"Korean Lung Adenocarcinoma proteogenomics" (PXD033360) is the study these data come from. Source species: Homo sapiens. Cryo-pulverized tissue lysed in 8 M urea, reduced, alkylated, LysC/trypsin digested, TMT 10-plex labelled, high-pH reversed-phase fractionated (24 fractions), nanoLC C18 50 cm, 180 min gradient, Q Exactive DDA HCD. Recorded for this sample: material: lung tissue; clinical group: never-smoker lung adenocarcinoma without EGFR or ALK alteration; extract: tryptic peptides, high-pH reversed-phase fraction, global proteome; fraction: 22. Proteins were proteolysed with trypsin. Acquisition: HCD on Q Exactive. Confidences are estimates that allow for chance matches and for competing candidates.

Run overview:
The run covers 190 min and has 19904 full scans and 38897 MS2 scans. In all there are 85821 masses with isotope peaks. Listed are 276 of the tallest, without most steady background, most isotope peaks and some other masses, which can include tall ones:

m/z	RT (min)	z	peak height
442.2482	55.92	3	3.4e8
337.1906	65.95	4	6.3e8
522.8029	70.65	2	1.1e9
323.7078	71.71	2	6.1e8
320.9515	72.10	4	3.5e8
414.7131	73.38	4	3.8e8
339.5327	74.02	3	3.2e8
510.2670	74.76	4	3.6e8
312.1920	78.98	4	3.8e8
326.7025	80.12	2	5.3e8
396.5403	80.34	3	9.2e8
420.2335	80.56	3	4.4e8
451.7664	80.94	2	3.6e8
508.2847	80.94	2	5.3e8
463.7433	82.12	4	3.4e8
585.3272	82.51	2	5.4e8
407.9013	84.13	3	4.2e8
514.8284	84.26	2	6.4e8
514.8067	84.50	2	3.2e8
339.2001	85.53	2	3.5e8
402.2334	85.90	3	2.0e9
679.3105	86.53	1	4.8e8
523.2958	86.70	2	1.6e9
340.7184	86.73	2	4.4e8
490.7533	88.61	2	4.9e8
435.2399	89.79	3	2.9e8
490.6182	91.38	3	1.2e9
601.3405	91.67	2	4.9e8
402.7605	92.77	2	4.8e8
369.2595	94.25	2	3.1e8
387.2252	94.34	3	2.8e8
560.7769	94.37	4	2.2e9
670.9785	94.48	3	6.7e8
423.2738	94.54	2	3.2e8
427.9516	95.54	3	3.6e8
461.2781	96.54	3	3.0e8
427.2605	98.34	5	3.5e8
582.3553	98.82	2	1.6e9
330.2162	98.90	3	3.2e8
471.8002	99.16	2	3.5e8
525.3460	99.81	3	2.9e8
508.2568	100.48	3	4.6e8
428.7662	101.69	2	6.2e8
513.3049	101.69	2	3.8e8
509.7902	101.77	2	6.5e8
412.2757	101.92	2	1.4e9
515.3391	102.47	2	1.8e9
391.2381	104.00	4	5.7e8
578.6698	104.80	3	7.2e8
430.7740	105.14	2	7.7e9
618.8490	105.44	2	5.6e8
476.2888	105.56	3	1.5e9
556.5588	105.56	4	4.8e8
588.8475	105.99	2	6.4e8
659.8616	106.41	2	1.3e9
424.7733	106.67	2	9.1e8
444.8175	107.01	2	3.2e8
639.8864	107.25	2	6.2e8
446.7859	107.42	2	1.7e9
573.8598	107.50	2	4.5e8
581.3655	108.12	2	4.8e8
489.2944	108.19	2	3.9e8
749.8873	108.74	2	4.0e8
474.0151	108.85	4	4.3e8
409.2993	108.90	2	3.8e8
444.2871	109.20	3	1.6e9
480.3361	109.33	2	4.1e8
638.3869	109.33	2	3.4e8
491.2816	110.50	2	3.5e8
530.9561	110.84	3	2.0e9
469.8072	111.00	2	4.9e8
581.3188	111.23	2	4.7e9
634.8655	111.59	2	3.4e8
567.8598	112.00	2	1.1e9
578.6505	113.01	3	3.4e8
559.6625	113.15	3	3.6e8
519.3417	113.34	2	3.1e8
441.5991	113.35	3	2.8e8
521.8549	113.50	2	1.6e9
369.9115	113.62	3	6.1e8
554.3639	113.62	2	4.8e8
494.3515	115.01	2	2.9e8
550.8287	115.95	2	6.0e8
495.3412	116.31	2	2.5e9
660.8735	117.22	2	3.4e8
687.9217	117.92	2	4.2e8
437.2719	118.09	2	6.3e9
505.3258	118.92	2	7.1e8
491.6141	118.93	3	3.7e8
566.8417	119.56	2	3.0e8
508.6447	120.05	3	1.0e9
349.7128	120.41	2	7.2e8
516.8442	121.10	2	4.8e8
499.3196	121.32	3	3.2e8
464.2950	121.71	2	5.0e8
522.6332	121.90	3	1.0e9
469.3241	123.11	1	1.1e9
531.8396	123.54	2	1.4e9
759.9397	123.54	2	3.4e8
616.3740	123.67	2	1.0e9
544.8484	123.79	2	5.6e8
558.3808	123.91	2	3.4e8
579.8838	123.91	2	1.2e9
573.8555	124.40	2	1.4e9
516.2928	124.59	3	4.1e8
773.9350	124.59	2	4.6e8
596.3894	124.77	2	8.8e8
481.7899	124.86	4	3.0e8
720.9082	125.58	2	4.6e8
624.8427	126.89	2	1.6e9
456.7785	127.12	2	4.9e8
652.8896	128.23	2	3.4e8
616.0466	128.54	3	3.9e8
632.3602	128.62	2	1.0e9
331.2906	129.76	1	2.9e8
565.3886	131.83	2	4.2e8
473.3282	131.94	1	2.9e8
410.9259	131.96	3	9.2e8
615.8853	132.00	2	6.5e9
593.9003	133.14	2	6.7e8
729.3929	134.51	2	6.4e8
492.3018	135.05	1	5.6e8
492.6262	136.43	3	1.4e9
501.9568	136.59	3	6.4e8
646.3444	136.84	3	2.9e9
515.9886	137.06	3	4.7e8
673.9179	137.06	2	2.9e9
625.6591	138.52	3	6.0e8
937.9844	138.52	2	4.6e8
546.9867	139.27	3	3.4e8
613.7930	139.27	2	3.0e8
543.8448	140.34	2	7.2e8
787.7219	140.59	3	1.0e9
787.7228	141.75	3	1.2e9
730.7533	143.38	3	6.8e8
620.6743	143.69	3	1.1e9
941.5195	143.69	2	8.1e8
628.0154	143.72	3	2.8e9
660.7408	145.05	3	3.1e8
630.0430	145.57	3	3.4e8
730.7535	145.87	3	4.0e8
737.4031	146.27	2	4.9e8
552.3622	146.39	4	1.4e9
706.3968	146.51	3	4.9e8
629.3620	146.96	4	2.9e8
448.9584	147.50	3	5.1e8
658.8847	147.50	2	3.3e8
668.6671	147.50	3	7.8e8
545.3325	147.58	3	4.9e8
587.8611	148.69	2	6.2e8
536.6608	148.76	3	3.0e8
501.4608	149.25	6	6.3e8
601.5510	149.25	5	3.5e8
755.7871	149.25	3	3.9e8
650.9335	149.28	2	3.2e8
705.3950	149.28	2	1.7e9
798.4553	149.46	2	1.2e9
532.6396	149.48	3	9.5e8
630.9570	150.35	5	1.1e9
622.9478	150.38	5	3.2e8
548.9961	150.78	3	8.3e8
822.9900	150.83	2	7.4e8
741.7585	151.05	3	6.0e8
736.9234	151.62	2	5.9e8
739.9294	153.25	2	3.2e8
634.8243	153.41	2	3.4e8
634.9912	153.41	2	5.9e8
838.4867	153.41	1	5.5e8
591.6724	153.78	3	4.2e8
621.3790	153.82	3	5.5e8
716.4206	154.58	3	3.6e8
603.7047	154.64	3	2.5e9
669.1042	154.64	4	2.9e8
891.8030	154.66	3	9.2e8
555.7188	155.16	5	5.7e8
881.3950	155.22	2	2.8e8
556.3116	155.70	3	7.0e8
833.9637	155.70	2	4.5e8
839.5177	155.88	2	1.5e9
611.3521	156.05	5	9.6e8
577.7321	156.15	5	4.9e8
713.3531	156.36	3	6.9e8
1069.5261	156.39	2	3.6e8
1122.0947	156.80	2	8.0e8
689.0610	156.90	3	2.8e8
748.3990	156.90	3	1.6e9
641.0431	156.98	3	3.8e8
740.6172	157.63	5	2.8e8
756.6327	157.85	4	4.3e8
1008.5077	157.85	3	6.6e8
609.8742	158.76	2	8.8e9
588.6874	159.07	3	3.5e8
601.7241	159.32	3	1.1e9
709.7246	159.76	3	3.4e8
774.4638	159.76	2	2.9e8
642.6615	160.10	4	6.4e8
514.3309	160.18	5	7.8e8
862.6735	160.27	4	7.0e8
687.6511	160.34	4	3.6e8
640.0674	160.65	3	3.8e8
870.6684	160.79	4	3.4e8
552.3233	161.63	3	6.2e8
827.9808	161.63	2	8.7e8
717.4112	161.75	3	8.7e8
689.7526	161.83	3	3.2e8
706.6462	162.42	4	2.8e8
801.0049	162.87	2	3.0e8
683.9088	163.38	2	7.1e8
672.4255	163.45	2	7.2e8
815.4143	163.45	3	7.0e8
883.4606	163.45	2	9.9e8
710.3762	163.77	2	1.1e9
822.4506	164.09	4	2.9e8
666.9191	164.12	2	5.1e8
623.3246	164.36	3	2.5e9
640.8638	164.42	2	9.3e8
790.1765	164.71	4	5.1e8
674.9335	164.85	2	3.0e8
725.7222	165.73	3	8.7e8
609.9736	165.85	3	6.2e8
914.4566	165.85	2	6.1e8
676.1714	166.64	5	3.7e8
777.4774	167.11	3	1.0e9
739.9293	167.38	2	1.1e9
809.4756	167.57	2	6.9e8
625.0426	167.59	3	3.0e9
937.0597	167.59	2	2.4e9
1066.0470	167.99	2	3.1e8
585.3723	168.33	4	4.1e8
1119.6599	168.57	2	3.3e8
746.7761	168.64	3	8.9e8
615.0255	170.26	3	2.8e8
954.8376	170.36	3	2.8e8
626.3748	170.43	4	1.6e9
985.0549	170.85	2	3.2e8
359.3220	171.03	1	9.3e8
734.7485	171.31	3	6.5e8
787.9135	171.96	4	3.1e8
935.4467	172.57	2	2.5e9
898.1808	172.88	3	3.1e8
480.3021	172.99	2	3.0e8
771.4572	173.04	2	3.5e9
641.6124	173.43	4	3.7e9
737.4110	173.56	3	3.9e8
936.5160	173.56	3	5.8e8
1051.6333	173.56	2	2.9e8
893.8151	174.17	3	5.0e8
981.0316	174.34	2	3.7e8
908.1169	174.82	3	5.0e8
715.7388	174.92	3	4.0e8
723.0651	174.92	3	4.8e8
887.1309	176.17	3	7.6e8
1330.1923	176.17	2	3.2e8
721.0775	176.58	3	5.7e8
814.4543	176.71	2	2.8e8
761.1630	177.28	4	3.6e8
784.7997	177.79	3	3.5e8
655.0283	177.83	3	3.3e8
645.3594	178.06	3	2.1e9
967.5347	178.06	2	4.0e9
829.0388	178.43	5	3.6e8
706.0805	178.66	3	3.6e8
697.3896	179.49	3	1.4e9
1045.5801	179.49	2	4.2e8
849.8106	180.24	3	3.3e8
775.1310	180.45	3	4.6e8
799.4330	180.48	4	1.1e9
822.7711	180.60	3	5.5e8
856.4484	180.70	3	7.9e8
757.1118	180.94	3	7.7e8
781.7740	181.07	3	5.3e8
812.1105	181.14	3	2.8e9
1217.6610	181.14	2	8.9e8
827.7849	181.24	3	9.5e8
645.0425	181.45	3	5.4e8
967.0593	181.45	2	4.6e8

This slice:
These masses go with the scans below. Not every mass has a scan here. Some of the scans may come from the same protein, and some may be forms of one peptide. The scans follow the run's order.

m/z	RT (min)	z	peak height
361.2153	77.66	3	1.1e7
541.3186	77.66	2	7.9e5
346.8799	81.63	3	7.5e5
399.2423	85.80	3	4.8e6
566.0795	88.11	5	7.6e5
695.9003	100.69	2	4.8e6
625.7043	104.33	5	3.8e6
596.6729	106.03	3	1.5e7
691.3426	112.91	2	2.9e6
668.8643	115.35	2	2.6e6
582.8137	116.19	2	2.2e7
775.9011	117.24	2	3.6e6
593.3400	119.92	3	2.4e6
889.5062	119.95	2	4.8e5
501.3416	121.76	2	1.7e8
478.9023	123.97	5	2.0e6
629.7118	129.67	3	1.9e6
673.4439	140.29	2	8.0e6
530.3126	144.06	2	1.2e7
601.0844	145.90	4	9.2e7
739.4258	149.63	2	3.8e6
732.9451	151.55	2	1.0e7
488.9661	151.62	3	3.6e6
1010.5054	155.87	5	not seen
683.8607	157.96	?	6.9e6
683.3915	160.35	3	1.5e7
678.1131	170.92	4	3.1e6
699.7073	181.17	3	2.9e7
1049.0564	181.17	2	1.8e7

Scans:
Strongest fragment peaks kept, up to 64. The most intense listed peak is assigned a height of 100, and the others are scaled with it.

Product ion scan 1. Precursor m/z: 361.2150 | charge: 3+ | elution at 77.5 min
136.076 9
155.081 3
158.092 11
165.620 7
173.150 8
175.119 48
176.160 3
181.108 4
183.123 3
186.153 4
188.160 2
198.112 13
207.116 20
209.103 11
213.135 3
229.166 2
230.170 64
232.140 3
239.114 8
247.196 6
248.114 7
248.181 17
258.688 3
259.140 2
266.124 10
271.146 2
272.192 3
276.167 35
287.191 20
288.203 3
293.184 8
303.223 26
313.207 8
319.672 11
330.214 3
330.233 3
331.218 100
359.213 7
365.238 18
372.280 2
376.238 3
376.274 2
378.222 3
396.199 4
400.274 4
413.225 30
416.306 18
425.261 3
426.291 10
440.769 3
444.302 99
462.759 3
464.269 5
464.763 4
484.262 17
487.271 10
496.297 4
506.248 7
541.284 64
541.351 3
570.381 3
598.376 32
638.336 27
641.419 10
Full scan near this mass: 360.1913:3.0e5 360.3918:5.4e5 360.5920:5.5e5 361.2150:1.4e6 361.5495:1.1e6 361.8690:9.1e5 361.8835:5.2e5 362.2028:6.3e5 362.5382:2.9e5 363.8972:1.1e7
Fragment annotation: 175.12 -> y_1 +R, 276.17 -> y_2 +T, 413.23 -> y_3 +H, 207.12 -> y_3++, 484.26 -> y_4 +A, 541.28 -> y_5 +G, 271.15 -> y_5++, 638.34 -> y_6 +P, 319.67 -> y_6++, 331.22 -> b_1 +[+229.1629]-T, 444.30 -> b_2 +L, 541.35 -> b_3 +P, 598.38 -> b_4 +G, 158.09 -> y_1-NH3, 259.14 -> y_2-NH3, 396.20 -> y_3-NH3, 198.11 -> y_3-H2O++, 426.29 -> b_2-H2O, 303.22 -> a_1, 416.31 -> a_2, 570.38 -> a_4, 155.08 -> internal PG, 181.11 -> internal AH-CO, 209.10 -> internal AH, 239.11 -> internal HT, 266.12 -> internal GAH, 230.17 -> cleaved tag
Plausible peptides:
1. [+229.1629]-TLPGAHTR (99%)

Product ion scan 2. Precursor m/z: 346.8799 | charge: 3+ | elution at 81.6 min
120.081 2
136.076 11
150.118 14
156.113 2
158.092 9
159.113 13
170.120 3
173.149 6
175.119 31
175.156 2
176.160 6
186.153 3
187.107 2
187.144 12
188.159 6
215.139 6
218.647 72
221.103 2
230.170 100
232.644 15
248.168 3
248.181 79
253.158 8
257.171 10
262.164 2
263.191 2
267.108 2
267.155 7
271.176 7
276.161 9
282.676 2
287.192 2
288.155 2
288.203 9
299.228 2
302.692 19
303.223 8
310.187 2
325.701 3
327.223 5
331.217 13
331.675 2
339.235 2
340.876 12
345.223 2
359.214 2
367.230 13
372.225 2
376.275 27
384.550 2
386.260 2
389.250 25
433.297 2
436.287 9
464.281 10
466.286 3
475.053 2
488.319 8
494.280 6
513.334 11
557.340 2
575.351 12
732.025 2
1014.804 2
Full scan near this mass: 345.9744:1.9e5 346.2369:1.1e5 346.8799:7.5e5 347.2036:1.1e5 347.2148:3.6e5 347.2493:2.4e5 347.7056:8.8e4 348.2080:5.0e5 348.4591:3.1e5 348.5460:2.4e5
Fragment annotation: 175.12 -> y_1 +R, 288.20 -> y_2 +L, 389.25 -> y_3 +T, 488.32 -> y_4 +V, 575.35 -> y_5 +S, 327.22 -> b_1 +[+229.1629]-P, 464.28 -> b_2 +H, 232.64 -> b_2++, 276.16 -> b_3++ +S, 158.09 -> y_1-NH3, 271.18 -> y_2-NH3, 372.23 -> y_3-NH3, 557.34 -> y_5-H2O, 267.16 -> b_3-H2O++, 299.23 -> a_1, 436.29 -> a_2, 340.88 -> prec-H2O+++, 288.16 -> internal SVT, 230.17 -> cleaved tag
Plausible peptides:
1. [+229.1629]-PHSVTLR (99%)

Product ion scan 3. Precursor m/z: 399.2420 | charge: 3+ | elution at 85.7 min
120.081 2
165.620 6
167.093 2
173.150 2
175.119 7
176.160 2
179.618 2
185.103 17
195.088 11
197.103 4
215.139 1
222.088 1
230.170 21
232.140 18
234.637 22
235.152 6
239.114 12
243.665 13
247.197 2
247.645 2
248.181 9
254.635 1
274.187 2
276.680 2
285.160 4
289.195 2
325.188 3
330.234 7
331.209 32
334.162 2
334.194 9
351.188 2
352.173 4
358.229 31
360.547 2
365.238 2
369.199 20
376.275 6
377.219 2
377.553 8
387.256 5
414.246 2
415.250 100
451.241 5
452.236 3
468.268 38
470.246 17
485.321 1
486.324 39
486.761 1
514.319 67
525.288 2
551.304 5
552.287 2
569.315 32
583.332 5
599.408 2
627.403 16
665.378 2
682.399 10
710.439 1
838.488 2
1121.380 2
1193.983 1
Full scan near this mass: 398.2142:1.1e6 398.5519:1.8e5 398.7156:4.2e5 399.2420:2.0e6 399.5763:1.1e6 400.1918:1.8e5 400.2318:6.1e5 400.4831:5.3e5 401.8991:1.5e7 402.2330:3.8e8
Fragment annotation: 274.19 -> y_2 +RV, 331.21 -> y_3 +G, 468.27 -> y_4 +H, 234.64 -> y_4++, 569.32 -> y_5 +T, 285.16 -> y_5++, 682.40 -> y_6 +L, 838.49 -> y_8 +GV, 358.23 -> b_1 +[+229.1629]-Q, 415.25 -> b_2 +G, 514.32 -> b_3 +V, 627.40 -> b_4 +L, 451.24 -> y_4-NH3, 551.30 -> y_5-H2O, 552.29 -> y_5-NH3, 665.38 -> y_6-NH3, 710.44 -> b_5-H2O, 330.23 -> a_1, 387.26 -> a_2, 486.32 -> a_3, 599.41 -> a_4, 167.09 -> internal HG-CO, 195.09 -> internal HG, 215.14 -> internal LT, 239.11 -> internal TH, 351.19 -> internal HGR, 452.24 -> internal THGR, 230.17 -> cleaved tag
Plausible peptides:
1. [+229.1629]-QGVLTHGRV (99%)

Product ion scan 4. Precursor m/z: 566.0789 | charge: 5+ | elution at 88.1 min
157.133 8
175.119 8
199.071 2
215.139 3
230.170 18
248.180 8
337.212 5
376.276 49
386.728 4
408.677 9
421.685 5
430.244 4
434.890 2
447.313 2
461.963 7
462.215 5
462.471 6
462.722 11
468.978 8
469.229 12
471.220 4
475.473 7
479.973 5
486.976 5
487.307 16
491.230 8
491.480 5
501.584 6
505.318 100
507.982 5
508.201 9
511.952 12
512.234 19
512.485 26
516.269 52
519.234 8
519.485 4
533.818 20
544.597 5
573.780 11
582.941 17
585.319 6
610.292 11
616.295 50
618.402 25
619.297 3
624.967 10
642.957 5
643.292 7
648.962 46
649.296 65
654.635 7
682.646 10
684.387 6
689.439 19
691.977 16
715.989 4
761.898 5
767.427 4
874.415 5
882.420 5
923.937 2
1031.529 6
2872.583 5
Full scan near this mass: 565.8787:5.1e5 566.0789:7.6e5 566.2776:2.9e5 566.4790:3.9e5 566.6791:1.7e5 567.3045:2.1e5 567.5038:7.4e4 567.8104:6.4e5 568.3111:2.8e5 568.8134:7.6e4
Fragment annotation: 376.28 -> y_1 +K[+229.1629], 505.32 -> y_2 +E, 618.40 -> y_3 +I, 689.44 -> y_4 +A, 386.73 -> b_5++, 430.24 -> b_6++ +S, 1031.53 -> b_8 +GD, 516.27 -> b_8++, 573.78 -> b_9++ +D, 434.89 -> b_10+++ +R, 501.58 -> b_12+++ +AE, 544.60 -> b_13+++ +E, 582.94 -> b_14+++ +D, 487.31 -> y_2-H2O, 585.32 -> b_3-NH3, 684.39 -> b_4-NH3, 230.17 -> cleaved tag
Plausible peptides:
1. [+229.1629]-RESVASGDDRAEEDM[+15.9949]DEAIEK[+229.1629] (90%)

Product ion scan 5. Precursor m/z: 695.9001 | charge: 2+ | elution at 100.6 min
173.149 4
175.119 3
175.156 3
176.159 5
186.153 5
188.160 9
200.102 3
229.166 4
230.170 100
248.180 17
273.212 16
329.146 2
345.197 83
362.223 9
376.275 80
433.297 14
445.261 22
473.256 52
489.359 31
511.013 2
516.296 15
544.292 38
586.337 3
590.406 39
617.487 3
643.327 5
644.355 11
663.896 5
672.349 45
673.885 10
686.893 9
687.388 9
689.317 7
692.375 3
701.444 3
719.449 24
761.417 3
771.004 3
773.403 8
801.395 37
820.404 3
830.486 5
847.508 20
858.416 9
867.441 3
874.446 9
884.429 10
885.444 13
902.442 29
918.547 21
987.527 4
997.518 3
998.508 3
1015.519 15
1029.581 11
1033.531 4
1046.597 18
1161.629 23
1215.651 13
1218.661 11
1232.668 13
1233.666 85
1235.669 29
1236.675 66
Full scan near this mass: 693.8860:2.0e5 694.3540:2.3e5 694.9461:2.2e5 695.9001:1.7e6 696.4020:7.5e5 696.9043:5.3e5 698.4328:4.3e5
Fragment annotation: 376.28 -> y_1 +K[+229.1629], 489.36 -> y_2 +L, 590.41 -> y_3 +T, 719.45 -> y_4 +E, 847.51 -> y_5 +Q, 918.55 -> y_6 +A, 1046.60 -> y_7 +Q, 345.20 -> b_1 +[+229.1629]-D, 473.26 -> b_2 +Q, 544.29 -> b_3 +A, 672.35 -> b_4 +Q, 801.40 -> b_5 +E, 902.44 -> b_6 +T, 1015.52 -> b_7 +L, 701.44 -> y_4-H2O, 830.49 -> y_5-NH3, 1029.58 -> y_7-NH3, 884.43 -> b_6-H2O, 997.52 -> b_7-H2O, 445.26 -> a_2, 516.30 -> a_3, 644.36 -> a_4, 773.40 -> a_5, 874.45 -> a_6, 987.53 -> a_7, 686.89 -> prec-H2O++, 687.39 -> prec-NH3++, 200.10 -> internal QA, 329.15 -> internal AQE, 230.17 -> cleaved tag
Plausible peptides:
1. [+229.1629]-DQAQETLK[+229.1629] (99%)

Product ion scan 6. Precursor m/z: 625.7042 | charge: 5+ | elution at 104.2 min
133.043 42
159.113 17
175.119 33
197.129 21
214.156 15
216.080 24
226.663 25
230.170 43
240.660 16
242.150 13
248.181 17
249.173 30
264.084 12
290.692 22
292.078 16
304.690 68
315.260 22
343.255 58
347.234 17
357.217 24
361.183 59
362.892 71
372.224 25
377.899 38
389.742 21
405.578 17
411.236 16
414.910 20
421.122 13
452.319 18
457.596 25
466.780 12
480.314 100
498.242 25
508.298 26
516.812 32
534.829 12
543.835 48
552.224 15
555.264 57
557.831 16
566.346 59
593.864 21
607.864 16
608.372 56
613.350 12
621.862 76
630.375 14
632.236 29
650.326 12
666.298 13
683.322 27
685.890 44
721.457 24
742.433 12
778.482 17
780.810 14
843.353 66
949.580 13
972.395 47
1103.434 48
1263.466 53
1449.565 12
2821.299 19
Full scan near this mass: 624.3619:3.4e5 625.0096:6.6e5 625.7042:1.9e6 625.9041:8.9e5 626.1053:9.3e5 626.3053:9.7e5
Fragment annotation: 175.12 -> y_1 +R, 361.18 -> y_3 +GE, 498.24 -> y_4 +H, 555.26 -> y_5 +G, 683.32 -> y_6 +Q, 843.35 -> y_7 +C[+57.0215], 972.40 -> y_8 +E, 1103.43 -> y_9 +M, 552.22 -> y_9++, 1263.47 -> y_10 +C[+57.0215], 632.24 -> y_10++, 1449.57 -> y_12 +SV, 343.26 -> b_1 +[+229.1629]-I, 480.31 -> b_2 +H, 240.66 -> b_2++, 608.37 -> b_3 +Q, 304.69 -> b_3++, 721.46 -> b_4 +I, 778.48 -> b_5 +G, 389.74 -> b_5++, 466.78 -> b_7++ +PG, 2821.30 -> b_23, 666.30 -> y_6-NH3, 780.81 -> y_13-NH3++, 315.26 -> a_1, 452.32 -> a_2, 214.16 -> internal QI-CO, 242.15 -> internal QI, 264.08 -> internal C[+57.0215]M-CO, 292.08 -> internal C[+57.0215]M, 421.12 -> internal C[+57.0215]ME, 133.04 -> imm. C(cam), 230.17 -> cleaved tag
Plausible peptides:
1. [+229.1629]-IHQIGPGM[+15.9949]VQQIQSVC[+57.0215]MEC[+57.0215]QGHGER (90%)

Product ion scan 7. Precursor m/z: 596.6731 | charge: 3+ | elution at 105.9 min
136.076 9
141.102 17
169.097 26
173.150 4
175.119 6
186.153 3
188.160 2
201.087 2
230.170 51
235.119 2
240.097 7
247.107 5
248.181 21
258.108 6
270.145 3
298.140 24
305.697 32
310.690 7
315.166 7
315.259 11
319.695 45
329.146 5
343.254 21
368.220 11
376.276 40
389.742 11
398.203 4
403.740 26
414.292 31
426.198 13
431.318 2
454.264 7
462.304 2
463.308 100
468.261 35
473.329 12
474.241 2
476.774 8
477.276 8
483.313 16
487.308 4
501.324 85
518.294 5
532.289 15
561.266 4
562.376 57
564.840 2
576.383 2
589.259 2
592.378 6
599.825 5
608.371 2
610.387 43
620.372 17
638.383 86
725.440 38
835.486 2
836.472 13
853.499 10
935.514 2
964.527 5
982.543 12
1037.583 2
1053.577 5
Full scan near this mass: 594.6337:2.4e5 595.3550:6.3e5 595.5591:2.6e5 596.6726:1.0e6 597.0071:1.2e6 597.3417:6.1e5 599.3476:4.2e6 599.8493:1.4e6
Fragment annotation: 376.28 -> y_1 +K[+229.1629], 463.31 -> y_2 +S, 562.38 -> y_3 +V, 725.44 -> y_4 +Y, 853.50 -> y_5 +Q, 982.54 -> y_6 +E, 1053.58 -> y_7 +A, 343.25 -> b_1 +[+229.1629]-I, 414.29 -> b_2 +A, 501.32 -> b_3 +S, 638.38 -> b_4 +H, 319.70 -> b_4++, 368.22 -> b_5++ +P, 403.74 -> b_6++ +A, 935.51 -> b_7 +E, 468.26 -> b_7++, 532.29 -> b_8++ +Q, 835.49 -> y_5-H2O, 836.47 -> y_5-NH3, 964.53 -> y_6-H2O, 483.31 -> b_3-H2O, 620.37 -> b_4-H2O, 310.69 -> b_4-H2O++, 315.26 -> a_1, 473.33 -> a_3, 610.39 -> a_4, 141.10 -> internal PA-CO, 169.10 -> internal PA, 201.09 -> internal AE, 235.12 -> internal HP, 240.10 -> internal EQ-H2O, 258.11 -> internal EQ, 298.14 -> internal PAE, 329.15 -> internal AEQ, 426.20 -> internal PAEQ, 589.26 -> internal PAEQY, 136.08 -> imm. Y, 230.17 -> cleaved tag
Plausible peptides:
1. [+229.1629]-IASHPAEQYVSK[+229.1629] (99%)

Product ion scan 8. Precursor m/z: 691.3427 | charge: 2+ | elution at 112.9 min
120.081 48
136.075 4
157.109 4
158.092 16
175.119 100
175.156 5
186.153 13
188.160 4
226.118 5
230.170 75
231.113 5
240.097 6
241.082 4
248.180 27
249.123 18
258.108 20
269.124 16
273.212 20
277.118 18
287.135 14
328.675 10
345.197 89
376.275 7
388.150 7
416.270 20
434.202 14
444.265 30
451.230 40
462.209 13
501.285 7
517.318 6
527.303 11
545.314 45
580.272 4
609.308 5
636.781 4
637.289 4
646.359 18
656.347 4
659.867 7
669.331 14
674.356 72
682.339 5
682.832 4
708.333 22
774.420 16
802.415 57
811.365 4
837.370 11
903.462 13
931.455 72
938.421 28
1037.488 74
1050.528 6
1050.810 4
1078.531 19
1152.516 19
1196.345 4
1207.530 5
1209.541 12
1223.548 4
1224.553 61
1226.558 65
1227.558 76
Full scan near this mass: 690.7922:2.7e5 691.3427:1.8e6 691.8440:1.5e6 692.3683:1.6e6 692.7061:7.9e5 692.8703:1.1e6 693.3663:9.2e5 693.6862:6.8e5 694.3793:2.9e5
Fragment annotation: 175.12 -> y_1 +R, 451.23 -> y_3 +FE, 580.27 -> y_4 +E, 708.33 -> y_5 +Q, 837.37 -> y_6 +E, 938.42 -> y_7 +T, 1037.49 -> y_8 +V, 345.20 -> b_1 +[+229.1629]-D, 444.27 -> b_2 +V, 545.31 -> b_3 +T, 674.36 -> b_4 +E, 802.42 -> b_5 +Q, 931.46 -> b_6 +E, 1078.53 -> b_7 +F, 157.11 -> y_1-H2O, 158.09 -> y_1-NH3, 287.14 -> y_2-NH3, 434.20 -> y_3-NH3, 527.30 -> b_3-H2O, 656.35 -> b_4-H2O, 416.27 -> a_2, 517.32 -> a_3, 646.36 -> a_4, 774.42 -> a_5, 903.46 -> a_6, 1050.53 -> a_7, 682.34 -> prec-H2O++, 682.83 -> prec-NH3++, 240.10 -> internal EQ-H2O, 249.12 -> internal EF-CO, 258.11 -> internal EQ, 277.12 -> internal EF, 120.08 -> imm. F, 230.17 -> cleaved tag
Plausible peptides:
1. [+229.1629]-DVTEQEFER (99%)

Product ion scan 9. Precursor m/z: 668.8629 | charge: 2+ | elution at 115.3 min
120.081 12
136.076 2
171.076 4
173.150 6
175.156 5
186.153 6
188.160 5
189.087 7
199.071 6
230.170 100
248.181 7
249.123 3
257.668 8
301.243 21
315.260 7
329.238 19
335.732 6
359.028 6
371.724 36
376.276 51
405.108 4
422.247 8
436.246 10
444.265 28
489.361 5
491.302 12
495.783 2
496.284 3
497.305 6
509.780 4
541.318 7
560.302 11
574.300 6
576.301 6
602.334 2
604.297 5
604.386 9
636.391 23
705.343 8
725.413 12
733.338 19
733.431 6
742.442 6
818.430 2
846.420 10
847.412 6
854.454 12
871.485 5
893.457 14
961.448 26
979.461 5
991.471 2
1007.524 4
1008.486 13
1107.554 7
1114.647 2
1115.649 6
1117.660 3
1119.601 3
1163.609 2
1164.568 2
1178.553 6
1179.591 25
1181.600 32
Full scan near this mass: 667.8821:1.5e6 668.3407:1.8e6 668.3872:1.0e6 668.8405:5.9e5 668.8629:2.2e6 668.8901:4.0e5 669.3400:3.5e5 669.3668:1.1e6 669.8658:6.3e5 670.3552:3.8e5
Fragment annotation: 376.28 -> y_1 +K[+229.1629], 491.30 -> y_2 +D, 604.39 -> y_3 +I, 733.43 -> y_4 +E, 893.46 -> y_5 +C[+57.0215], 1008.49 -> y_6 +D, 329.24 -> b_1 +[+229.1629]-V, 444.27 -> b_2 +D, 604.30 -> b_3 +C[+57.0215], 733.34 -> b_4 +E, 846.42 -> b_5 +I, 961.45 -> b_6 +D, 301.24 -> a_1, 576.30 -> a_3, 705.34 -> a_4, 818.43 -> a_5, 405.11 -> internal DC[+57.0215]E, 230.17 -> cleaved tag
Plausible peptides:
1. [+229.1629]-VDC[+57.0215]EIDK[+229.1629] (99%)

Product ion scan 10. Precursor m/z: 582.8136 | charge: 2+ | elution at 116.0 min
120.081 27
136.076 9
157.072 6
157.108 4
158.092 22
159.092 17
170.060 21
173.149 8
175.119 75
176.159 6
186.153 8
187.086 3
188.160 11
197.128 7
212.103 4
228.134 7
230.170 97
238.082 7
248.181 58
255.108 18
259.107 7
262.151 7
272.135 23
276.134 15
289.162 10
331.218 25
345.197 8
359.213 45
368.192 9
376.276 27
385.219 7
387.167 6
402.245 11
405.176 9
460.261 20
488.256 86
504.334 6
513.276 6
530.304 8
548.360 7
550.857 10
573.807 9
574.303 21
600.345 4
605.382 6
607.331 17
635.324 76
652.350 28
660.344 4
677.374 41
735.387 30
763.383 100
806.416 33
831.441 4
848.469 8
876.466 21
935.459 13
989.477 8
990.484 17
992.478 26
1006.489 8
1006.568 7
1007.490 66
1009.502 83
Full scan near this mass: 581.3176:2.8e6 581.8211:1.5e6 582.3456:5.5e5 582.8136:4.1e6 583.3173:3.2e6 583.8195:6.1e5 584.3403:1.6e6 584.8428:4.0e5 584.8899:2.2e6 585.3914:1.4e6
Fragment annotation: 175.12 -> y_1 +R, 289.16 -> y_2 +N, 402.25 -> y_3 +L, 530.30 -> y_4 +Q, 677.37 -> y_5 +F, 806.42 -> y_6 +E, 359.21 -> b_1 +[+229.1629]-E, 488.26 -> b_2 +E, 635.32 -> b_3 +F, 763.38 -> b_4 +Q, 876.47 -> b_5 +L, 157.11 -> y_1-H2O, 158.09 -> y_1-NH3, 272.14 -> y_2-NH3, 385.22 -> y_3-NH3, 513.28 -> y_4-NH3, 660.34 -> y_5-NH3, 331.22 -> a_1, 460.26 -> a_2, 607.33 -> a_3, 735.39 -> a_4, 848.47 -> a_5, 573.81 -> prec-H2O++, 574.30 -> prec-NH3++, 228.13 -> internal LN, 276.13 -> internal FQ, 387.17 -> internal EFQ-H2O, 405.18 -> internal EFQ, 120.08 -> imm. F, 230.17 -> cleaved tag
Plausible peptides:
1. [+229.1629]-EEFQLNR (99%)

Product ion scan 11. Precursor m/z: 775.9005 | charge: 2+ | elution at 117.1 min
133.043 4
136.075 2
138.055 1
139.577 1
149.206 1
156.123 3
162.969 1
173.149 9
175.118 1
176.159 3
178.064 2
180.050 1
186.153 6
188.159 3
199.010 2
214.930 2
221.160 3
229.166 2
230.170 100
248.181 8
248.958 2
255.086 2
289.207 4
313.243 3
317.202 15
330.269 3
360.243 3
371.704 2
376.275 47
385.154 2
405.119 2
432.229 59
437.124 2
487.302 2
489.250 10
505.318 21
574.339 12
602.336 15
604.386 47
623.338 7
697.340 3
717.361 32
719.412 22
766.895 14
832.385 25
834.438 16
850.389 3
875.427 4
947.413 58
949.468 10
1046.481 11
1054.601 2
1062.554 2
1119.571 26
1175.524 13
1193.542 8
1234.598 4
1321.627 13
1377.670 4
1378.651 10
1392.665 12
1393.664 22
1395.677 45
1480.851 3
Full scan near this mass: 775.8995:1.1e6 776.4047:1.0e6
Fragment annotation: 376.28 -> y_1 +K[+229.1629], 505.32 -> y_2 +E, 604.39 -> y_3 +V, 719.41 -> y_4 +D, 834.44 -> y_5 +D, 949.47 -> y_6 +D, 1062.55 -> y_7 +L, 1119.57 -> y_8 +G, 1234.60 -> y_9 +D, 317.20 -> b_1 +[+229.1629]-S, 432.23 -> b_2 +D, 489.25 -> b_3 +G, 602.34 -> b_4 +L, 717.36 -> b_5 +D, 832.39 -> b_6 +D, 947.41 -> b_7 +D, 1046.48 -> b_8 +V, 1175.52 -> b_9 +E, 487.30 -> y_2-H2O, 289.21 -> a_1, 574.34 -> a_4, 766.90 -> prec-H2O++, 230.17 -> cleaved tag
Plausible peptides:
1. [+229.1629]-SDGLDDDVEK[+229.1629] (99%)

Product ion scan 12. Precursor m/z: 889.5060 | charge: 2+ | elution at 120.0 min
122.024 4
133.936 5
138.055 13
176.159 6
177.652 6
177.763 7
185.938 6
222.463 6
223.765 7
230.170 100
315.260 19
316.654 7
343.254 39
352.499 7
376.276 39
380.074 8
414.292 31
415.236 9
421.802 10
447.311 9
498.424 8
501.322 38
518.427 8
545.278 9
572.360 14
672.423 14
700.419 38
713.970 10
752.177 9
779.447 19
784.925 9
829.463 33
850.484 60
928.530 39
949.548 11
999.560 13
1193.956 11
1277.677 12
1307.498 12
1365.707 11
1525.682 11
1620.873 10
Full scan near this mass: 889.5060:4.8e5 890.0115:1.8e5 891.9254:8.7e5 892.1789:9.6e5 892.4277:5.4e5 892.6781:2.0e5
Fragment annotation: 376.28 -> y_1 +K[+229.1629], 447.31 -> y_2 +A, 779.45 -> y_6, 850.48 -> y_7 +A, 949.55 -> y_8 +V, 1277.68 -> y_11 +AQE, 343.25 -> b_1 +[+229.1629]-L, 414.29 -> b_2 +A, 501.32 -> b_3 +S, 572.36 -> b_4 +A, 700.42 -> b_5 +Q, 829.46 -> b_6 +E, 928.53 -> b_7 +V, 999.56 -> b_8 +A, 315.26 -> a_1, 672.42 -> a_5, 230.17 -> cleaved tag
Plausible peptides:
1. [+229.1629]-LASAQEVAGSTSAK[+229.1629] (99%)

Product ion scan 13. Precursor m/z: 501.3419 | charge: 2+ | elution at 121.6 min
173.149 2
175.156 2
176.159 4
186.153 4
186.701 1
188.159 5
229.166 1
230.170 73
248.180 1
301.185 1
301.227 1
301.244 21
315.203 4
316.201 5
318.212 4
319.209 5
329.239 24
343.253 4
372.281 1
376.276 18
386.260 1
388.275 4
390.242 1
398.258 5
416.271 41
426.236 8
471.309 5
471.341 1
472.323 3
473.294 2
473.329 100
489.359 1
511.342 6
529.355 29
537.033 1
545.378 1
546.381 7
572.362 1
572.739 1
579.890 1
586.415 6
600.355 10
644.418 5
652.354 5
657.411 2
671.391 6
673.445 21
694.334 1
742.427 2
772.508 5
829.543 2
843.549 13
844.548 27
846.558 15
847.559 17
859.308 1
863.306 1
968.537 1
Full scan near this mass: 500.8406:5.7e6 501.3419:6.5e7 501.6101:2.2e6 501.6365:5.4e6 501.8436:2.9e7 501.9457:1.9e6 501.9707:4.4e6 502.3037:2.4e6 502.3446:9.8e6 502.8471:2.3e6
Fragment annotation: no ion series assigned
Plausible peptides: no peptide assigned

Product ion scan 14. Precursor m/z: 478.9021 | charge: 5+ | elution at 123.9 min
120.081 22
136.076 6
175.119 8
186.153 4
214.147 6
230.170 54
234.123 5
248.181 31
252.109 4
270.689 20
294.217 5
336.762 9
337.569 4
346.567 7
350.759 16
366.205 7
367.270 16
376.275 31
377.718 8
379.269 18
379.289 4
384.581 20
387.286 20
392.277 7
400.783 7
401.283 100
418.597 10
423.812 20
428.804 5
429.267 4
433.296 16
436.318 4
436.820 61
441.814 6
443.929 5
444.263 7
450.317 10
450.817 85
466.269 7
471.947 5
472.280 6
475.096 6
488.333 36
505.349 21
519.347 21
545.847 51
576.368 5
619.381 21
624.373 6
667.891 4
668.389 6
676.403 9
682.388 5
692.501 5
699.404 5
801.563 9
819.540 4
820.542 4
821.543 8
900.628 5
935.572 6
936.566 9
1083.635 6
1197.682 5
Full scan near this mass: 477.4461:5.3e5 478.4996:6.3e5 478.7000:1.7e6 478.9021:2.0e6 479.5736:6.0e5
Fragment annotation: 376.28 -> y_1 +K[+229.1629], 367.27 -> y_2++ +K[+229.1629], 423.81 -> y_3++ +L, 488.33 -> y_4++ +E, 545.85 -> y_5++ +D, 619.38 -> y_6++ +F, 676.40 -> y_7++ +N, 294.22 -> b_1++ +[+229.1629]-K[+229.1629], 350.76 -> b_2++ +L, 801.56 -> b_3 +T, 401.28 -> b_3++, 900.63 -> b_4 +V, 450.82 -> b_4++, 519.35 -> b_5++ +H, 346.57 -> b_5+++, 576.37 -> b_6++ +N, 384.58 -> b_6+++, 471.95 -> b_8+++ +FD, 667.89 -> y_7-NH3++, 392.28 -> b_3-H2O++, 441.81 -> b_4-H2O++, 475.10 -> prec-NH3^5, 252.11 -> internal HN, 120.08 -> imm. F, 230.17 -> cleaved tag, 472.28 -> b_8+++ 13C, 668.39 -> y_7-NH3++ 13C
Plausible peptides:
1. [+229.1629]-K[+229.1629]LTVHNFDELK[+229.1629]K[+229.1629] via the M+2 peak (99%)

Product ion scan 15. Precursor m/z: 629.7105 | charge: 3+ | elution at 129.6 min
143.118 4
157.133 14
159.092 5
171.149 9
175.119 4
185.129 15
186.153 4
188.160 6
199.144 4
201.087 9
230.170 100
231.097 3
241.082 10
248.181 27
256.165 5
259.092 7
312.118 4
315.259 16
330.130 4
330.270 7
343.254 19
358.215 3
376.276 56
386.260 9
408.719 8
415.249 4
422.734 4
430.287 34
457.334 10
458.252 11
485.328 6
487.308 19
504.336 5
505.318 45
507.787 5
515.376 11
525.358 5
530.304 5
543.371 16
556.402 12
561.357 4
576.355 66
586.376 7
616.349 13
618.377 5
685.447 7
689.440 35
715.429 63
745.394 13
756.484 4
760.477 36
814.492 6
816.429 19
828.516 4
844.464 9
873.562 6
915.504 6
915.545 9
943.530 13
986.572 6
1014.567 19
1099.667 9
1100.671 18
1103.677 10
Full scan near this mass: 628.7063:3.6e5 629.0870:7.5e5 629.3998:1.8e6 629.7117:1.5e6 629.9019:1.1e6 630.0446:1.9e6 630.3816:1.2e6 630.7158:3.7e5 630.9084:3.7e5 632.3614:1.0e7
Fragment annotation: 376.28 -> y_1 +K[+229.1629], 505.32 -> y_2 +E, 576.36 -> y_3 +A, 689.44 -> y_4 +L, 760.48 -> y_5 +A, 873.56 -> y_6 +I, 199.14 -> b_2 +VV, 556.40 -> b_3 +K[+229.1629], 685.45 -> b_4 +E, 814.49 -> b_5 +E, 943.53 -> b_6 +E, 1014.57 -> b_7 +A, 507.79 -> b_7++, 487.31 -> y_2-H2O, 171.15 -> a_2, 986.57 -> a_7, 256.17 -> internal AIA, 312.12 -> internal EEA-H2O, 330.13 -> internal EEA, 586.38 -> internal VK[+229.1629]E, 616.35 -> internal K[+229.1629]EE, 745.39 -> internal K[+229.1629]EEE, 230.17 -> cleaved tag
Plausible peptides:
1. VVK[+229.1629]EEEAIALAEK[+229.1629] (99%)

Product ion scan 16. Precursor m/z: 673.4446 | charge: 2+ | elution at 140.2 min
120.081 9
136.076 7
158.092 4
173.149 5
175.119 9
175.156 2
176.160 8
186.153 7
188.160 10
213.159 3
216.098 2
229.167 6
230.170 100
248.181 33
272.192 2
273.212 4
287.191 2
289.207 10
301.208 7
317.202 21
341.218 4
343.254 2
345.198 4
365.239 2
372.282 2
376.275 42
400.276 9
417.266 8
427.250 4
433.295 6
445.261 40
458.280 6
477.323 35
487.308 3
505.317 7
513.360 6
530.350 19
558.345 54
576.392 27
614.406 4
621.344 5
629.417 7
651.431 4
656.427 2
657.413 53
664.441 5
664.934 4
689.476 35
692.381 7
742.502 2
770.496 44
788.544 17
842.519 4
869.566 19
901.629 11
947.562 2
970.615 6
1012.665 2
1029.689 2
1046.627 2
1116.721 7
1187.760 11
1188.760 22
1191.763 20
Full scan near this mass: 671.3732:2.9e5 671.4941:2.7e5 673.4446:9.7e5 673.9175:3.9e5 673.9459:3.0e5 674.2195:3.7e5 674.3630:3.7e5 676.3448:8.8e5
Fragment annotation: 376.28 -> y_1 +K[+229.1629], 477.32 -> y_2 +T, 576.39 -> y_3 +V, 689.48 -> y_4 +L, 788.54 -> y_5 +V, 901.63 -> y_6 +L, 1029.69 -> y_7 +Q, 317.20 -> b_1 +[+229.1629]-S, 445.26 -> b_2 +Q, 558.35 -> b_3 +L, 657.41 -> b_4 +V, 770.50 -> b_5 +L, 869.57 -> b_6 +V, 970.62 -> b_7 +T, 1012.67 -> y_7-NH3, 427.25 -> b_2-H2O, 289.21 -> a_1, 417.27 -> a_2, 530.35 -> a_3, 629.42 -> a_4, 742.50 -> a_5, 664.44 -> prec-H2O++, 664.93 -> prec-NH3++, 213.16 -> internal LV, 341.22 -> internal QLV, 230.17 -> cleaved tag
Plausible peptides:
1. [+229.1629]-SQLVLVTK[+229.1629] (99%)

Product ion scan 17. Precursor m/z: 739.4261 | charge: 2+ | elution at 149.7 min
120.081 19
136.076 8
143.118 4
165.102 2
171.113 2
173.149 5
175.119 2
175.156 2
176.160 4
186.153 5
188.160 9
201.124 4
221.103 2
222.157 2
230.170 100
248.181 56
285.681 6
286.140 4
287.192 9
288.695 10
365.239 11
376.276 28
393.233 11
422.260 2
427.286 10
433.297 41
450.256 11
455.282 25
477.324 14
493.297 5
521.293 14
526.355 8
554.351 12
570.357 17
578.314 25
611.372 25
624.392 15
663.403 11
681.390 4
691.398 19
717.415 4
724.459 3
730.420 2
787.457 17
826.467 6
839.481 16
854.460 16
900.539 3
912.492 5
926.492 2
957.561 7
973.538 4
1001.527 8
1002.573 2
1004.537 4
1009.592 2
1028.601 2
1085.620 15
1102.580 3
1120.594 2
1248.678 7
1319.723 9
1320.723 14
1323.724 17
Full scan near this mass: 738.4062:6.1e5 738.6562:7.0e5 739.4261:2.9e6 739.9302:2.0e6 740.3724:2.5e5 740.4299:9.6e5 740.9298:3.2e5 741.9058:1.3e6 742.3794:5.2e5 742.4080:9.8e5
Fragment annotation: 376.28 -> y_1 +K[+229.1629], 477.32 -> y_2 +T, 624.39 -> y_3 +F, 787.46 -> y_4 +Y, 900.54 -> y_5 +I, 957.56 -> y_6 +G, 1028.60 -> y_7 +A, 1085.62 -> y_8 +G, 393.23 -> b_1 +[+229.1629]-Y, 450.26 -> b_2 +G, 521.29 -> b_3 +A, 578.31 -> b_4 +G, 691.40 -> b_5 +I, 854.46 -> b_6 +Y, 1001.53 -> b_7 +F, 1102.58 -> b_8 +T, 365.24 -> a_1, 422.26 -> a_2, 493.30 -> a_3, 663.40 -> a_5, 826.47 -> a_6, 973.54 -> a_7, 730.42 -> prec-H2O++, 120.08 -> imm. F, 136.08 -> imm. Y, 230.17 -> cleaved tag
Plausible peptides:
1. [+229.1629]-YGAGIYFTK[+229.1629] (99%)

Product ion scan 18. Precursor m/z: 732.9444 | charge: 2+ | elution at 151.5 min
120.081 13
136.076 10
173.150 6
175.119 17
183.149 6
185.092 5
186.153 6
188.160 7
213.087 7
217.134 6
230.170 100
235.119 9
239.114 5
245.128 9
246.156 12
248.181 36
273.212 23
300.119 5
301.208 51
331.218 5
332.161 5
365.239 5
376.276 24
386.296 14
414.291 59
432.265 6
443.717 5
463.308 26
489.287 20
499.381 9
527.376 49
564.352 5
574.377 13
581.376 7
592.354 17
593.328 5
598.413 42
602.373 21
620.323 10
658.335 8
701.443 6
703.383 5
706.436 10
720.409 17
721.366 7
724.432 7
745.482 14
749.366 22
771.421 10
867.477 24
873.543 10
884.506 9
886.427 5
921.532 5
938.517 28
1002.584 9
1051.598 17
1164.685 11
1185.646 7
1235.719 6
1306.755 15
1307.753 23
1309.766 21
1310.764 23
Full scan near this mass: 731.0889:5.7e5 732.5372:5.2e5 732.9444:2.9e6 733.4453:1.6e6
Fragment annotation: 376.28 -> y_1 +K[+229.1629], 463.31 -> y_2 +S, 592.35 -> y_3 +E, 720.41 -> y_4 +Q, 867.48 -> y_5 +F, 938.52 -> y_6 +A, 1051.60 -> y_7 +L, 1164.69 -> y_8 +L, 301.21 -> b_1 +[+229.1629]-A, 414.29 -> b_2 +L, 527.38 -> b_3 +L, 598.41 -> b_4 +A, 745.48 -> b_5 +F, 873.54 -> b_6 +Q, 1002.58 -> b_7 +E, 703.38 -> y_4-NH3, 273.21 -> a_1, 386.30 -> a_2, 499.38 -> a_3, 724.43 -> prec-NH3++, 120.08 -> imm. F, 230.17 -> cleaved tag
Plausible peptides:
1. [+229.1629]-ALLAFQESK[+229.1629] (99%)

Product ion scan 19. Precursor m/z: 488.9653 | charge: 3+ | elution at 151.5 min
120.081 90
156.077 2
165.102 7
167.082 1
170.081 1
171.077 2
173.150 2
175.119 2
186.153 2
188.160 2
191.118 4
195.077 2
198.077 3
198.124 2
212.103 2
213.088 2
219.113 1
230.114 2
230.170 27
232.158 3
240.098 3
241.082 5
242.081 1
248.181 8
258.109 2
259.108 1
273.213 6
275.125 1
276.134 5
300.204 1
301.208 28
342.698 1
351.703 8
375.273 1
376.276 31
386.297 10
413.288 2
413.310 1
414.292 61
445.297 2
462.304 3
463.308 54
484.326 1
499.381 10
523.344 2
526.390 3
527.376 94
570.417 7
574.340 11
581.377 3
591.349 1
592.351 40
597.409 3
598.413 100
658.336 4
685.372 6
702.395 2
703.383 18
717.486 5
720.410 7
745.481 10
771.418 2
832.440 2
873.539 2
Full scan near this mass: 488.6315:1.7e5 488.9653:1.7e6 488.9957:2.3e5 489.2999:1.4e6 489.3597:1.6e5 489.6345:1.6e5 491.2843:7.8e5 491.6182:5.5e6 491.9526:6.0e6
The same neutral mass as scan 18, in a different charge state and at about the same time. Shared peaks include that scan's b_3, b_4, b_5, b_6, y_1, y_2, y_3 and y_4.
Fragment annotation: 376.28 -> y_1 +K[+229.1629], 463.31 -> y_2 +S, 232.16 -> y_2++, 592.35 -> y_3 +E, 720.41 -> y_4 +Q, 301.21 -> b_1 +[+229.1629]-A, 414.29 -> b_2 +L, 527.38 -> b_3 +L, 598.41 -> b_4 +A, 745.48 -> b_5 +F, 873.54 -> b_6 +Q, 445.30 -> y_2-H2O, 574.34 -> y_3-H2O, 702.40 -> y_4-H2O, 703.38 -> y_4-NH3, 351.70 -> y_4-H2O++, 273.21 -> a_1, 386.30 -> a_2, 499.38 -> a_3, 570.42 -> a_4, 717.49 -> a_5, 191.12 -> internal AF-CO, 219.11 -> internal AF, 230.11 -> internal QE-CO, 240.10 -> internal QE-H2O, 258.11 -> internal QE, 276.13 -> internal FQ, 120.08 -> imm. F, 230.17 -> cleaved tag
Plausible peptides:
1. [+229.1629]-ALLAFQESK[+229.1629] (99%)

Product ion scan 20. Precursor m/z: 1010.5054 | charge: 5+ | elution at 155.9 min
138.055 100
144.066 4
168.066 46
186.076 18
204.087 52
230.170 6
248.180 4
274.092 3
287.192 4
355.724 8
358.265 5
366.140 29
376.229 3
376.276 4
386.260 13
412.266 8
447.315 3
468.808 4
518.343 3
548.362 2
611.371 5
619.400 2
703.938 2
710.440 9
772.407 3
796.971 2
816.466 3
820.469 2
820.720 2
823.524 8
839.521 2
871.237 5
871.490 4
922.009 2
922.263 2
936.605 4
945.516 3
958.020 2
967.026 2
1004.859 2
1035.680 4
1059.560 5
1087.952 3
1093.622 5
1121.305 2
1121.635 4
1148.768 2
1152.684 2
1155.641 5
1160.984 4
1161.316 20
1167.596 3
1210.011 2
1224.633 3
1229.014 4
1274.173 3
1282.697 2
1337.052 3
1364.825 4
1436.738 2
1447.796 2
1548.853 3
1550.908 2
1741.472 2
Fragment annotation: 376.28 -> y_1 +K[+229.1629], 447.32 -> y_2 +A, 548.36 -> y_3 +T, 619.40 -> y_4 +A, 958.02 -> y_14++, 287.19 -> b_1 +[+229.1629]-G, 386.26 -> b_2 +V, 611.37 -> b_4 +PQ, 710.44 -> b_5 +V, 823.52 -> b_6 +L, 936.61 -> b_7 +I, 1035.68 -> b_8 +V, 1148.77 -> b_9 +I, 1364.83 -> b_11 +TD, 1550.91 -> b_13 +GE, 945.52 -> b_16++ +SHD, 358.27 -> a_2, 138.06 -> HexNAc fragment, 144.07 -> HexNAc fragment, 168.07 -> HexNAc-2H2O, 186.08 -> HexNAc-H2O, 204.09 -> HexNAc, 366.14 -> HexHexNAc, 820.47 -> Y0++++, 871.24 -> Y1++++, 922.01 -> Y2++++, 1093.62 -> Y0+++, 1161.32 -> Y1+++, 1210.01 -> Y1+Fuc+++, 1229.01 -> Y2+++, 1337.05 -> Y4+++, 1741.47 -> Y1++, 230.17 -> cleaved tag, 820.72 -> Y0++++ 13C, 871.49 -> Y1++++ 13C, 922.26 -> Y2++++ 13C
Plausible peptides:
1. [+229.1629]-GVPQVLIVITDGESHDADK[+229.1629]LN[+1768.6395]ATAK[+229.1629] via the M+1 peak (90%)

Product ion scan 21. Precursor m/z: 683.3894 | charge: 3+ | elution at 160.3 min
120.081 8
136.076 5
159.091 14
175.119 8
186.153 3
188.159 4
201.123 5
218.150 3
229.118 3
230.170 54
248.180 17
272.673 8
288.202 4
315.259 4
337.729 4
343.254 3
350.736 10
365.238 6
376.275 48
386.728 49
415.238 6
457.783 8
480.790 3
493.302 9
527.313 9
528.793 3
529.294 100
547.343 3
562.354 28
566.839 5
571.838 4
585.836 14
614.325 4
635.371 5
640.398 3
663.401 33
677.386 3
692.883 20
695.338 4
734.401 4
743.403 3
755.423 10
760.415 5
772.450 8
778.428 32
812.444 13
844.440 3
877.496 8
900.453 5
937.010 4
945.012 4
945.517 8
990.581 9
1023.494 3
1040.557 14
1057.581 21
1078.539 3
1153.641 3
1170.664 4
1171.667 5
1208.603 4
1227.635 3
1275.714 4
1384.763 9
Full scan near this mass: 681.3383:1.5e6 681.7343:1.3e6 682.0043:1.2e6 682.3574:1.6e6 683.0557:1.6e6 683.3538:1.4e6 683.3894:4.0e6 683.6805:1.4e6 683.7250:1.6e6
Fragment annotation: 376.28 -> y_1 +K[+229.1629], 562.35 -> y_2 +W, 663.40 -> y_3 +T, 778.43 -> y_4 +D, 877.50 -> y_5 +V, 990.58 -> y_6 +L, 1275.71 -> y_9 +GLD, 272.67 -> b_3++ +[+229.1629]-GTR, 772.45 -> b_5 +LD, 386.73 -> b_5++, 415.24 -> b_6++ +G, 1057.58 -> b_8 +LD, 529.29 -> b_8++, 1170.66 -> b_9 +L, 585.84 -> b_9++, 635.37 -> b_10++ +V, 1384.76 -> b_11 +D, 692.88 -> b_11++, 743.40 -> b_12++ +T, 760.42 -> y_4-H2O, 527.31 -> b_3-NH3, 640.40 -> b_4-NH3, 755.42 -> b_5-NH3, 812.44 -> b_6-NH3, 1040.56 -> b_8-NH3, 1153.64 -> b_9-NH3, 734.40 -> b_12-H2O++, 677.39 -> prec-NH3+++, 201.12 -> internal LD-CO, 229.12 -> internal LD, 159.09 -> imm. W, 230.17 -> cleaved tag, 1171.67 -> b_9 13C
Plausible peptides:
1. [+229.1629]-GTRLDGLDLVDTWK[+229.1629] via the M+1 peak (99%)

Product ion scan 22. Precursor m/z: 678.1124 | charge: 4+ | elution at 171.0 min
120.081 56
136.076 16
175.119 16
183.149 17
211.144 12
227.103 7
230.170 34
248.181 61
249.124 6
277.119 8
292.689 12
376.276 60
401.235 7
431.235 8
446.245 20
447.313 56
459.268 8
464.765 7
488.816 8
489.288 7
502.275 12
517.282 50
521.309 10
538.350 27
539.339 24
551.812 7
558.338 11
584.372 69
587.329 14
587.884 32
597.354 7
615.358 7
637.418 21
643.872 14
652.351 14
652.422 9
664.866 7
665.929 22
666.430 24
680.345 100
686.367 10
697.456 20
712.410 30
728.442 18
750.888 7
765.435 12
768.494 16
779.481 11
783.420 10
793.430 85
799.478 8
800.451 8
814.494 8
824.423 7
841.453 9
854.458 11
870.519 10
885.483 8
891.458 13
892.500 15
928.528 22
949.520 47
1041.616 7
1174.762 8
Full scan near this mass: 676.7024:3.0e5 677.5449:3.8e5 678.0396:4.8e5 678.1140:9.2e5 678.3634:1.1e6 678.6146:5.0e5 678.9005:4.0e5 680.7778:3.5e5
Fragment annotation: 376.28 -> y_1 +K[+229.1629], 447.31 -> y_2 +A, 584.37 -> y_3 +H, 292.69 -> y_3++, 697.46 -> y_4 +I, 768.49 -> y_5 +A, 928.53 -> y_6 +C[+57.0215], 464.77 -> y_6++, 1041.62 -> y_7 +L, 521.31 -> y_7++, 686.37 -> y_10++ +DTN, 750.89 -> y_11++ +E, 824.42 -> y_12++ +F, 446.25 -> b_2 +[+229.1629]-SE, 517.28 -> b_3 +A, 680.35 -> b_4 +Y, 793.43 -> b_5 +L, 892.50 -> b_6 +V, 949.52 -> b_7 +G, 489.29 -> a_3, 652.35 -> a_4, 765.44 -> a_5, 249.12 -> internal FE-CO, 277.12 -> internal FE, 120.08 -> imm. F, 136.08 -> imm. Y, 230.17 -> cleaved tag
Plausible peptides:
1. [+229.1629]-SEAYLVGLFEDTNLC[+57.0215]AIHAK[+229.1629] (99%)

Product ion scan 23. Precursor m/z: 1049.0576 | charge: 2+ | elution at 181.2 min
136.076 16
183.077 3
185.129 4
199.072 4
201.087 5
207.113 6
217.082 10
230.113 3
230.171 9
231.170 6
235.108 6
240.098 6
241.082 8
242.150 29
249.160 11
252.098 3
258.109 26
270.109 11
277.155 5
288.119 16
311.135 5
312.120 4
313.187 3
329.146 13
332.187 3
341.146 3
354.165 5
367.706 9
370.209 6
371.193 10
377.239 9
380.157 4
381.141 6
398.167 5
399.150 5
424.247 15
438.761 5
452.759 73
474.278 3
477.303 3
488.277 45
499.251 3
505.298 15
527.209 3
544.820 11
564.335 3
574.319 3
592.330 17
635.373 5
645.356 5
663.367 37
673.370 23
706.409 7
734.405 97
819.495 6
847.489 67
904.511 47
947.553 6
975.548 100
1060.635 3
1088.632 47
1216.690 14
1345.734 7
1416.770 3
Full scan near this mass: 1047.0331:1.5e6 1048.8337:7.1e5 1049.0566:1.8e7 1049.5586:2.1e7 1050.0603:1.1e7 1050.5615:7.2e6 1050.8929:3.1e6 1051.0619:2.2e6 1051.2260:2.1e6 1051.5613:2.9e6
Fragment annotation: 231.17 -> y_2 +LV, 377.24 -> b_1 +[+229.1629]-F, 505.30 -> b_2 +Q, 592.33 -> b_3 +S, 663.37 -> b_4 +A, 734.41 -> b_5 +A, 847.49 -> b_6 +I, 904.51 -> b_7 +G, 975.55 -> b_8 +A, 1088.63 -> b_9 +L, 1216.69 -> b_10 +Q, 1345.73 -> b_11 +E, 1416.77 -> b_12 +A, 574.32 -> b_3-H2O, 645.36 -> b_4-H2O, 477.30 -> a_2, 564.34 -> a_3, 635.37 -> a_4, 706.41 -> a_5, 819.50 -> a_6, 947.55 -> a_8, 1060.64 -> a_9, 183.08 -> internal EA-H2O, 185.13 -> internal AI, 199.07 -> internal SE-H2O, 201.09 -> internal EA, 207.11 -> internal AY-CO, 217.08 -> internal SE, 230.11 -> internal SAA, 235.11 -> internal AY, 240.10 -> internal QE-H2O, 242.15 -> internal LQ, 249.16 -> internal YL-CO, 258.11 -> internal QE, 270.11 -> internal EAS-H2O, 277.16 -> internal YL, 288.12 -> internal EAS, 311.14 -> internal QEA-H2O, 313.19 -> internal ALQ, 329.15 -> internal QEA, 370.21 -> internal GALQ, 371.19 -> internal LQE, 136.08 -> imm. Y, 230.17 -> cleaved tag
Plausible peptides:
1. [+229.1629]-FQSAAIGALQEASEAYLV (99%)

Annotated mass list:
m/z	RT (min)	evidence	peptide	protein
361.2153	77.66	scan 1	[+229.1629]-TLPGAHTR	COL6A6
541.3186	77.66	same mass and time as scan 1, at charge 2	[+229.1629]-TLPGAHTR	COL6A6
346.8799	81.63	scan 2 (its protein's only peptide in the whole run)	[+229.1629]-PHSVTLR	PDLIM4 (rests on one peptide)
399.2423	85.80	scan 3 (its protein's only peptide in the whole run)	[+229.1629]-QGVLTHGRV	RPS6 (rests on one peptide)
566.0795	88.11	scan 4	[+229.1629]-RESVASGDDRAEEDM[+15.9949]DEAIEK[+229.1629]	MAP1B
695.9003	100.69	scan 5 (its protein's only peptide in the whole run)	[+229.1629]-DQAQETLK[+229.1629]	ALPL (rests on one peptide)
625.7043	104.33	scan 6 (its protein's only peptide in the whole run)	[+229.1629]-IHQIGPGM[+15.9949]VQQIQSVC[+57.0215]MEC[+57.0215]QGHGER	DNAJA1 (rests on one peptide)
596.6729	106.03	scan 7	[+229.1629]-IASHPAEQYVSK[+229.1629]	COL6A6
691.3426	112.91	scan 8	[+229.1629]-DVTEQEFER	COL6A6
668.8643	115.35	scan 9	[+229.1629]-VDC[+57.0215]EIDK[+229.1629]	COL6A6
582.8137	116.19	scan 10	[+229.1629]-EEFQLNR	COL6A6 (or a close relative)
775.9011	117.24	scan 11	[+229.1629]-SDGLDDDVEK[+229.1629]	COL6A6
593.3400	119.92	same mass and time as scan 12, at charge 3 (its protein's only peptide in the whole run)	[+229.1629]-LASAQEVAGSTSAK[+229.1629]	C1orf174 (rests on one peptide)
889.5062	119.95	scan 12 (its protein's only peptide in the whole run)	[+229.1629]-LASAQEVAGSTSAK[+229.1629]	C1orf174 (rests on one peptide)
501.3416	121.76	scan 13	unlabelled	-
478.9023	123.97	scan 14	[+229.1629]-K[+229.1629]LTVHNFDELK[+229.1629]K[+229.1629] via the M+2 peak	COL6A6
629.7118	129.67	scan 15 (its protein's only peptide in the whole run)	VVK[+229.1629]EEEAIALAEK[+229.1629]	RAB27A (rests on one peptide)
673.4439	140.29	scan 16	[+229.1629]-SQLVLVTK[+229.1629]	PARP9
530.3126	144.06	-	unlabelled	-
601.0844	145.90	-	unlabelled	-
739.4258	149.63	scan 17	[+229.1629]-YGAGIYFTK[+229.1629]	PARP9
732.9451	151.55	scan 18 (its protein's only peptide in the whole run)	[+229.1629]-ALLAFQESK[+229.1629]	C4BPB (rests on one peptide)
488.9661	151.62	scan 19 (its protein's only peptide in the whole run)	[+229.1629]-ALLAFQESK[+229.1629]	C4BPB (rests on one peptide)
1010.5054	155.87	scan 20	[+229.1629]-GVPQVLIVITDGESHDADK[+229.1629]LN[+1768.6395]ATAK[+229.1629] via the M+1 peak	COL6A6
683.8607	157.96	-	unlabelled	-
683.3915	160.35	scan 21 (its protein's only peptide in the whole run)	[+229.1629]-GTRLDGLDLVDTWK[+229.1629] via the M+1 peak	ALPL (rests on one peptide)
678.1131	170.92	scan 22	[+229.1629]-SEAYLVGLFEDTNLC[+57.0215]AIHAK[+229.1629]	H3-3A (or a close relative)
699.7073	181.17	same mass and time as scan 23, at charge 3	[+229.1629]-FQSAAIGALQEASEAYLV	H3-3A (or a close relative)
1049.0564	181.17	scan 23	[+229.1629]-FQSAAIGALQEASEAYLV	H3-3A (or a close relative)

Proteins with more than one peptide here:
- Scans 1, 7, 8, 9, 10, 11, 14 and 20: 8 peptides of Collagen alpha-6(VI) chain (COL6A6, A6NMZ7). These scans cover residues 378-389, 672-678, 910-934, 992-998, 1155-1166, 1303-1312, 1767-1775 and 1857-1864 of its 2263 residues. 1 of the peptides could also come from a close relative.
- Scans 5 and 21: 2 peptides of Alkaline phosphatase, tissue-nonspecific isozyme (ALPL, P05186). These scans cover residues 31-38 and 244-257 of its 524 residues.
- Scans 16 and 17: 2 peptides of Protein mono-ADP-ribosyltransferase PARP9 (PARP9, Q8IXQ6). These scans cover residues 375-382 and 732-740 of its 854 residues.
- Scans 22 and 23: 2 peptides of Histone H3.3 (H3-3A, P84243). These scans cover residues 85-116 of its 136 residues. Each could also come from a close relative.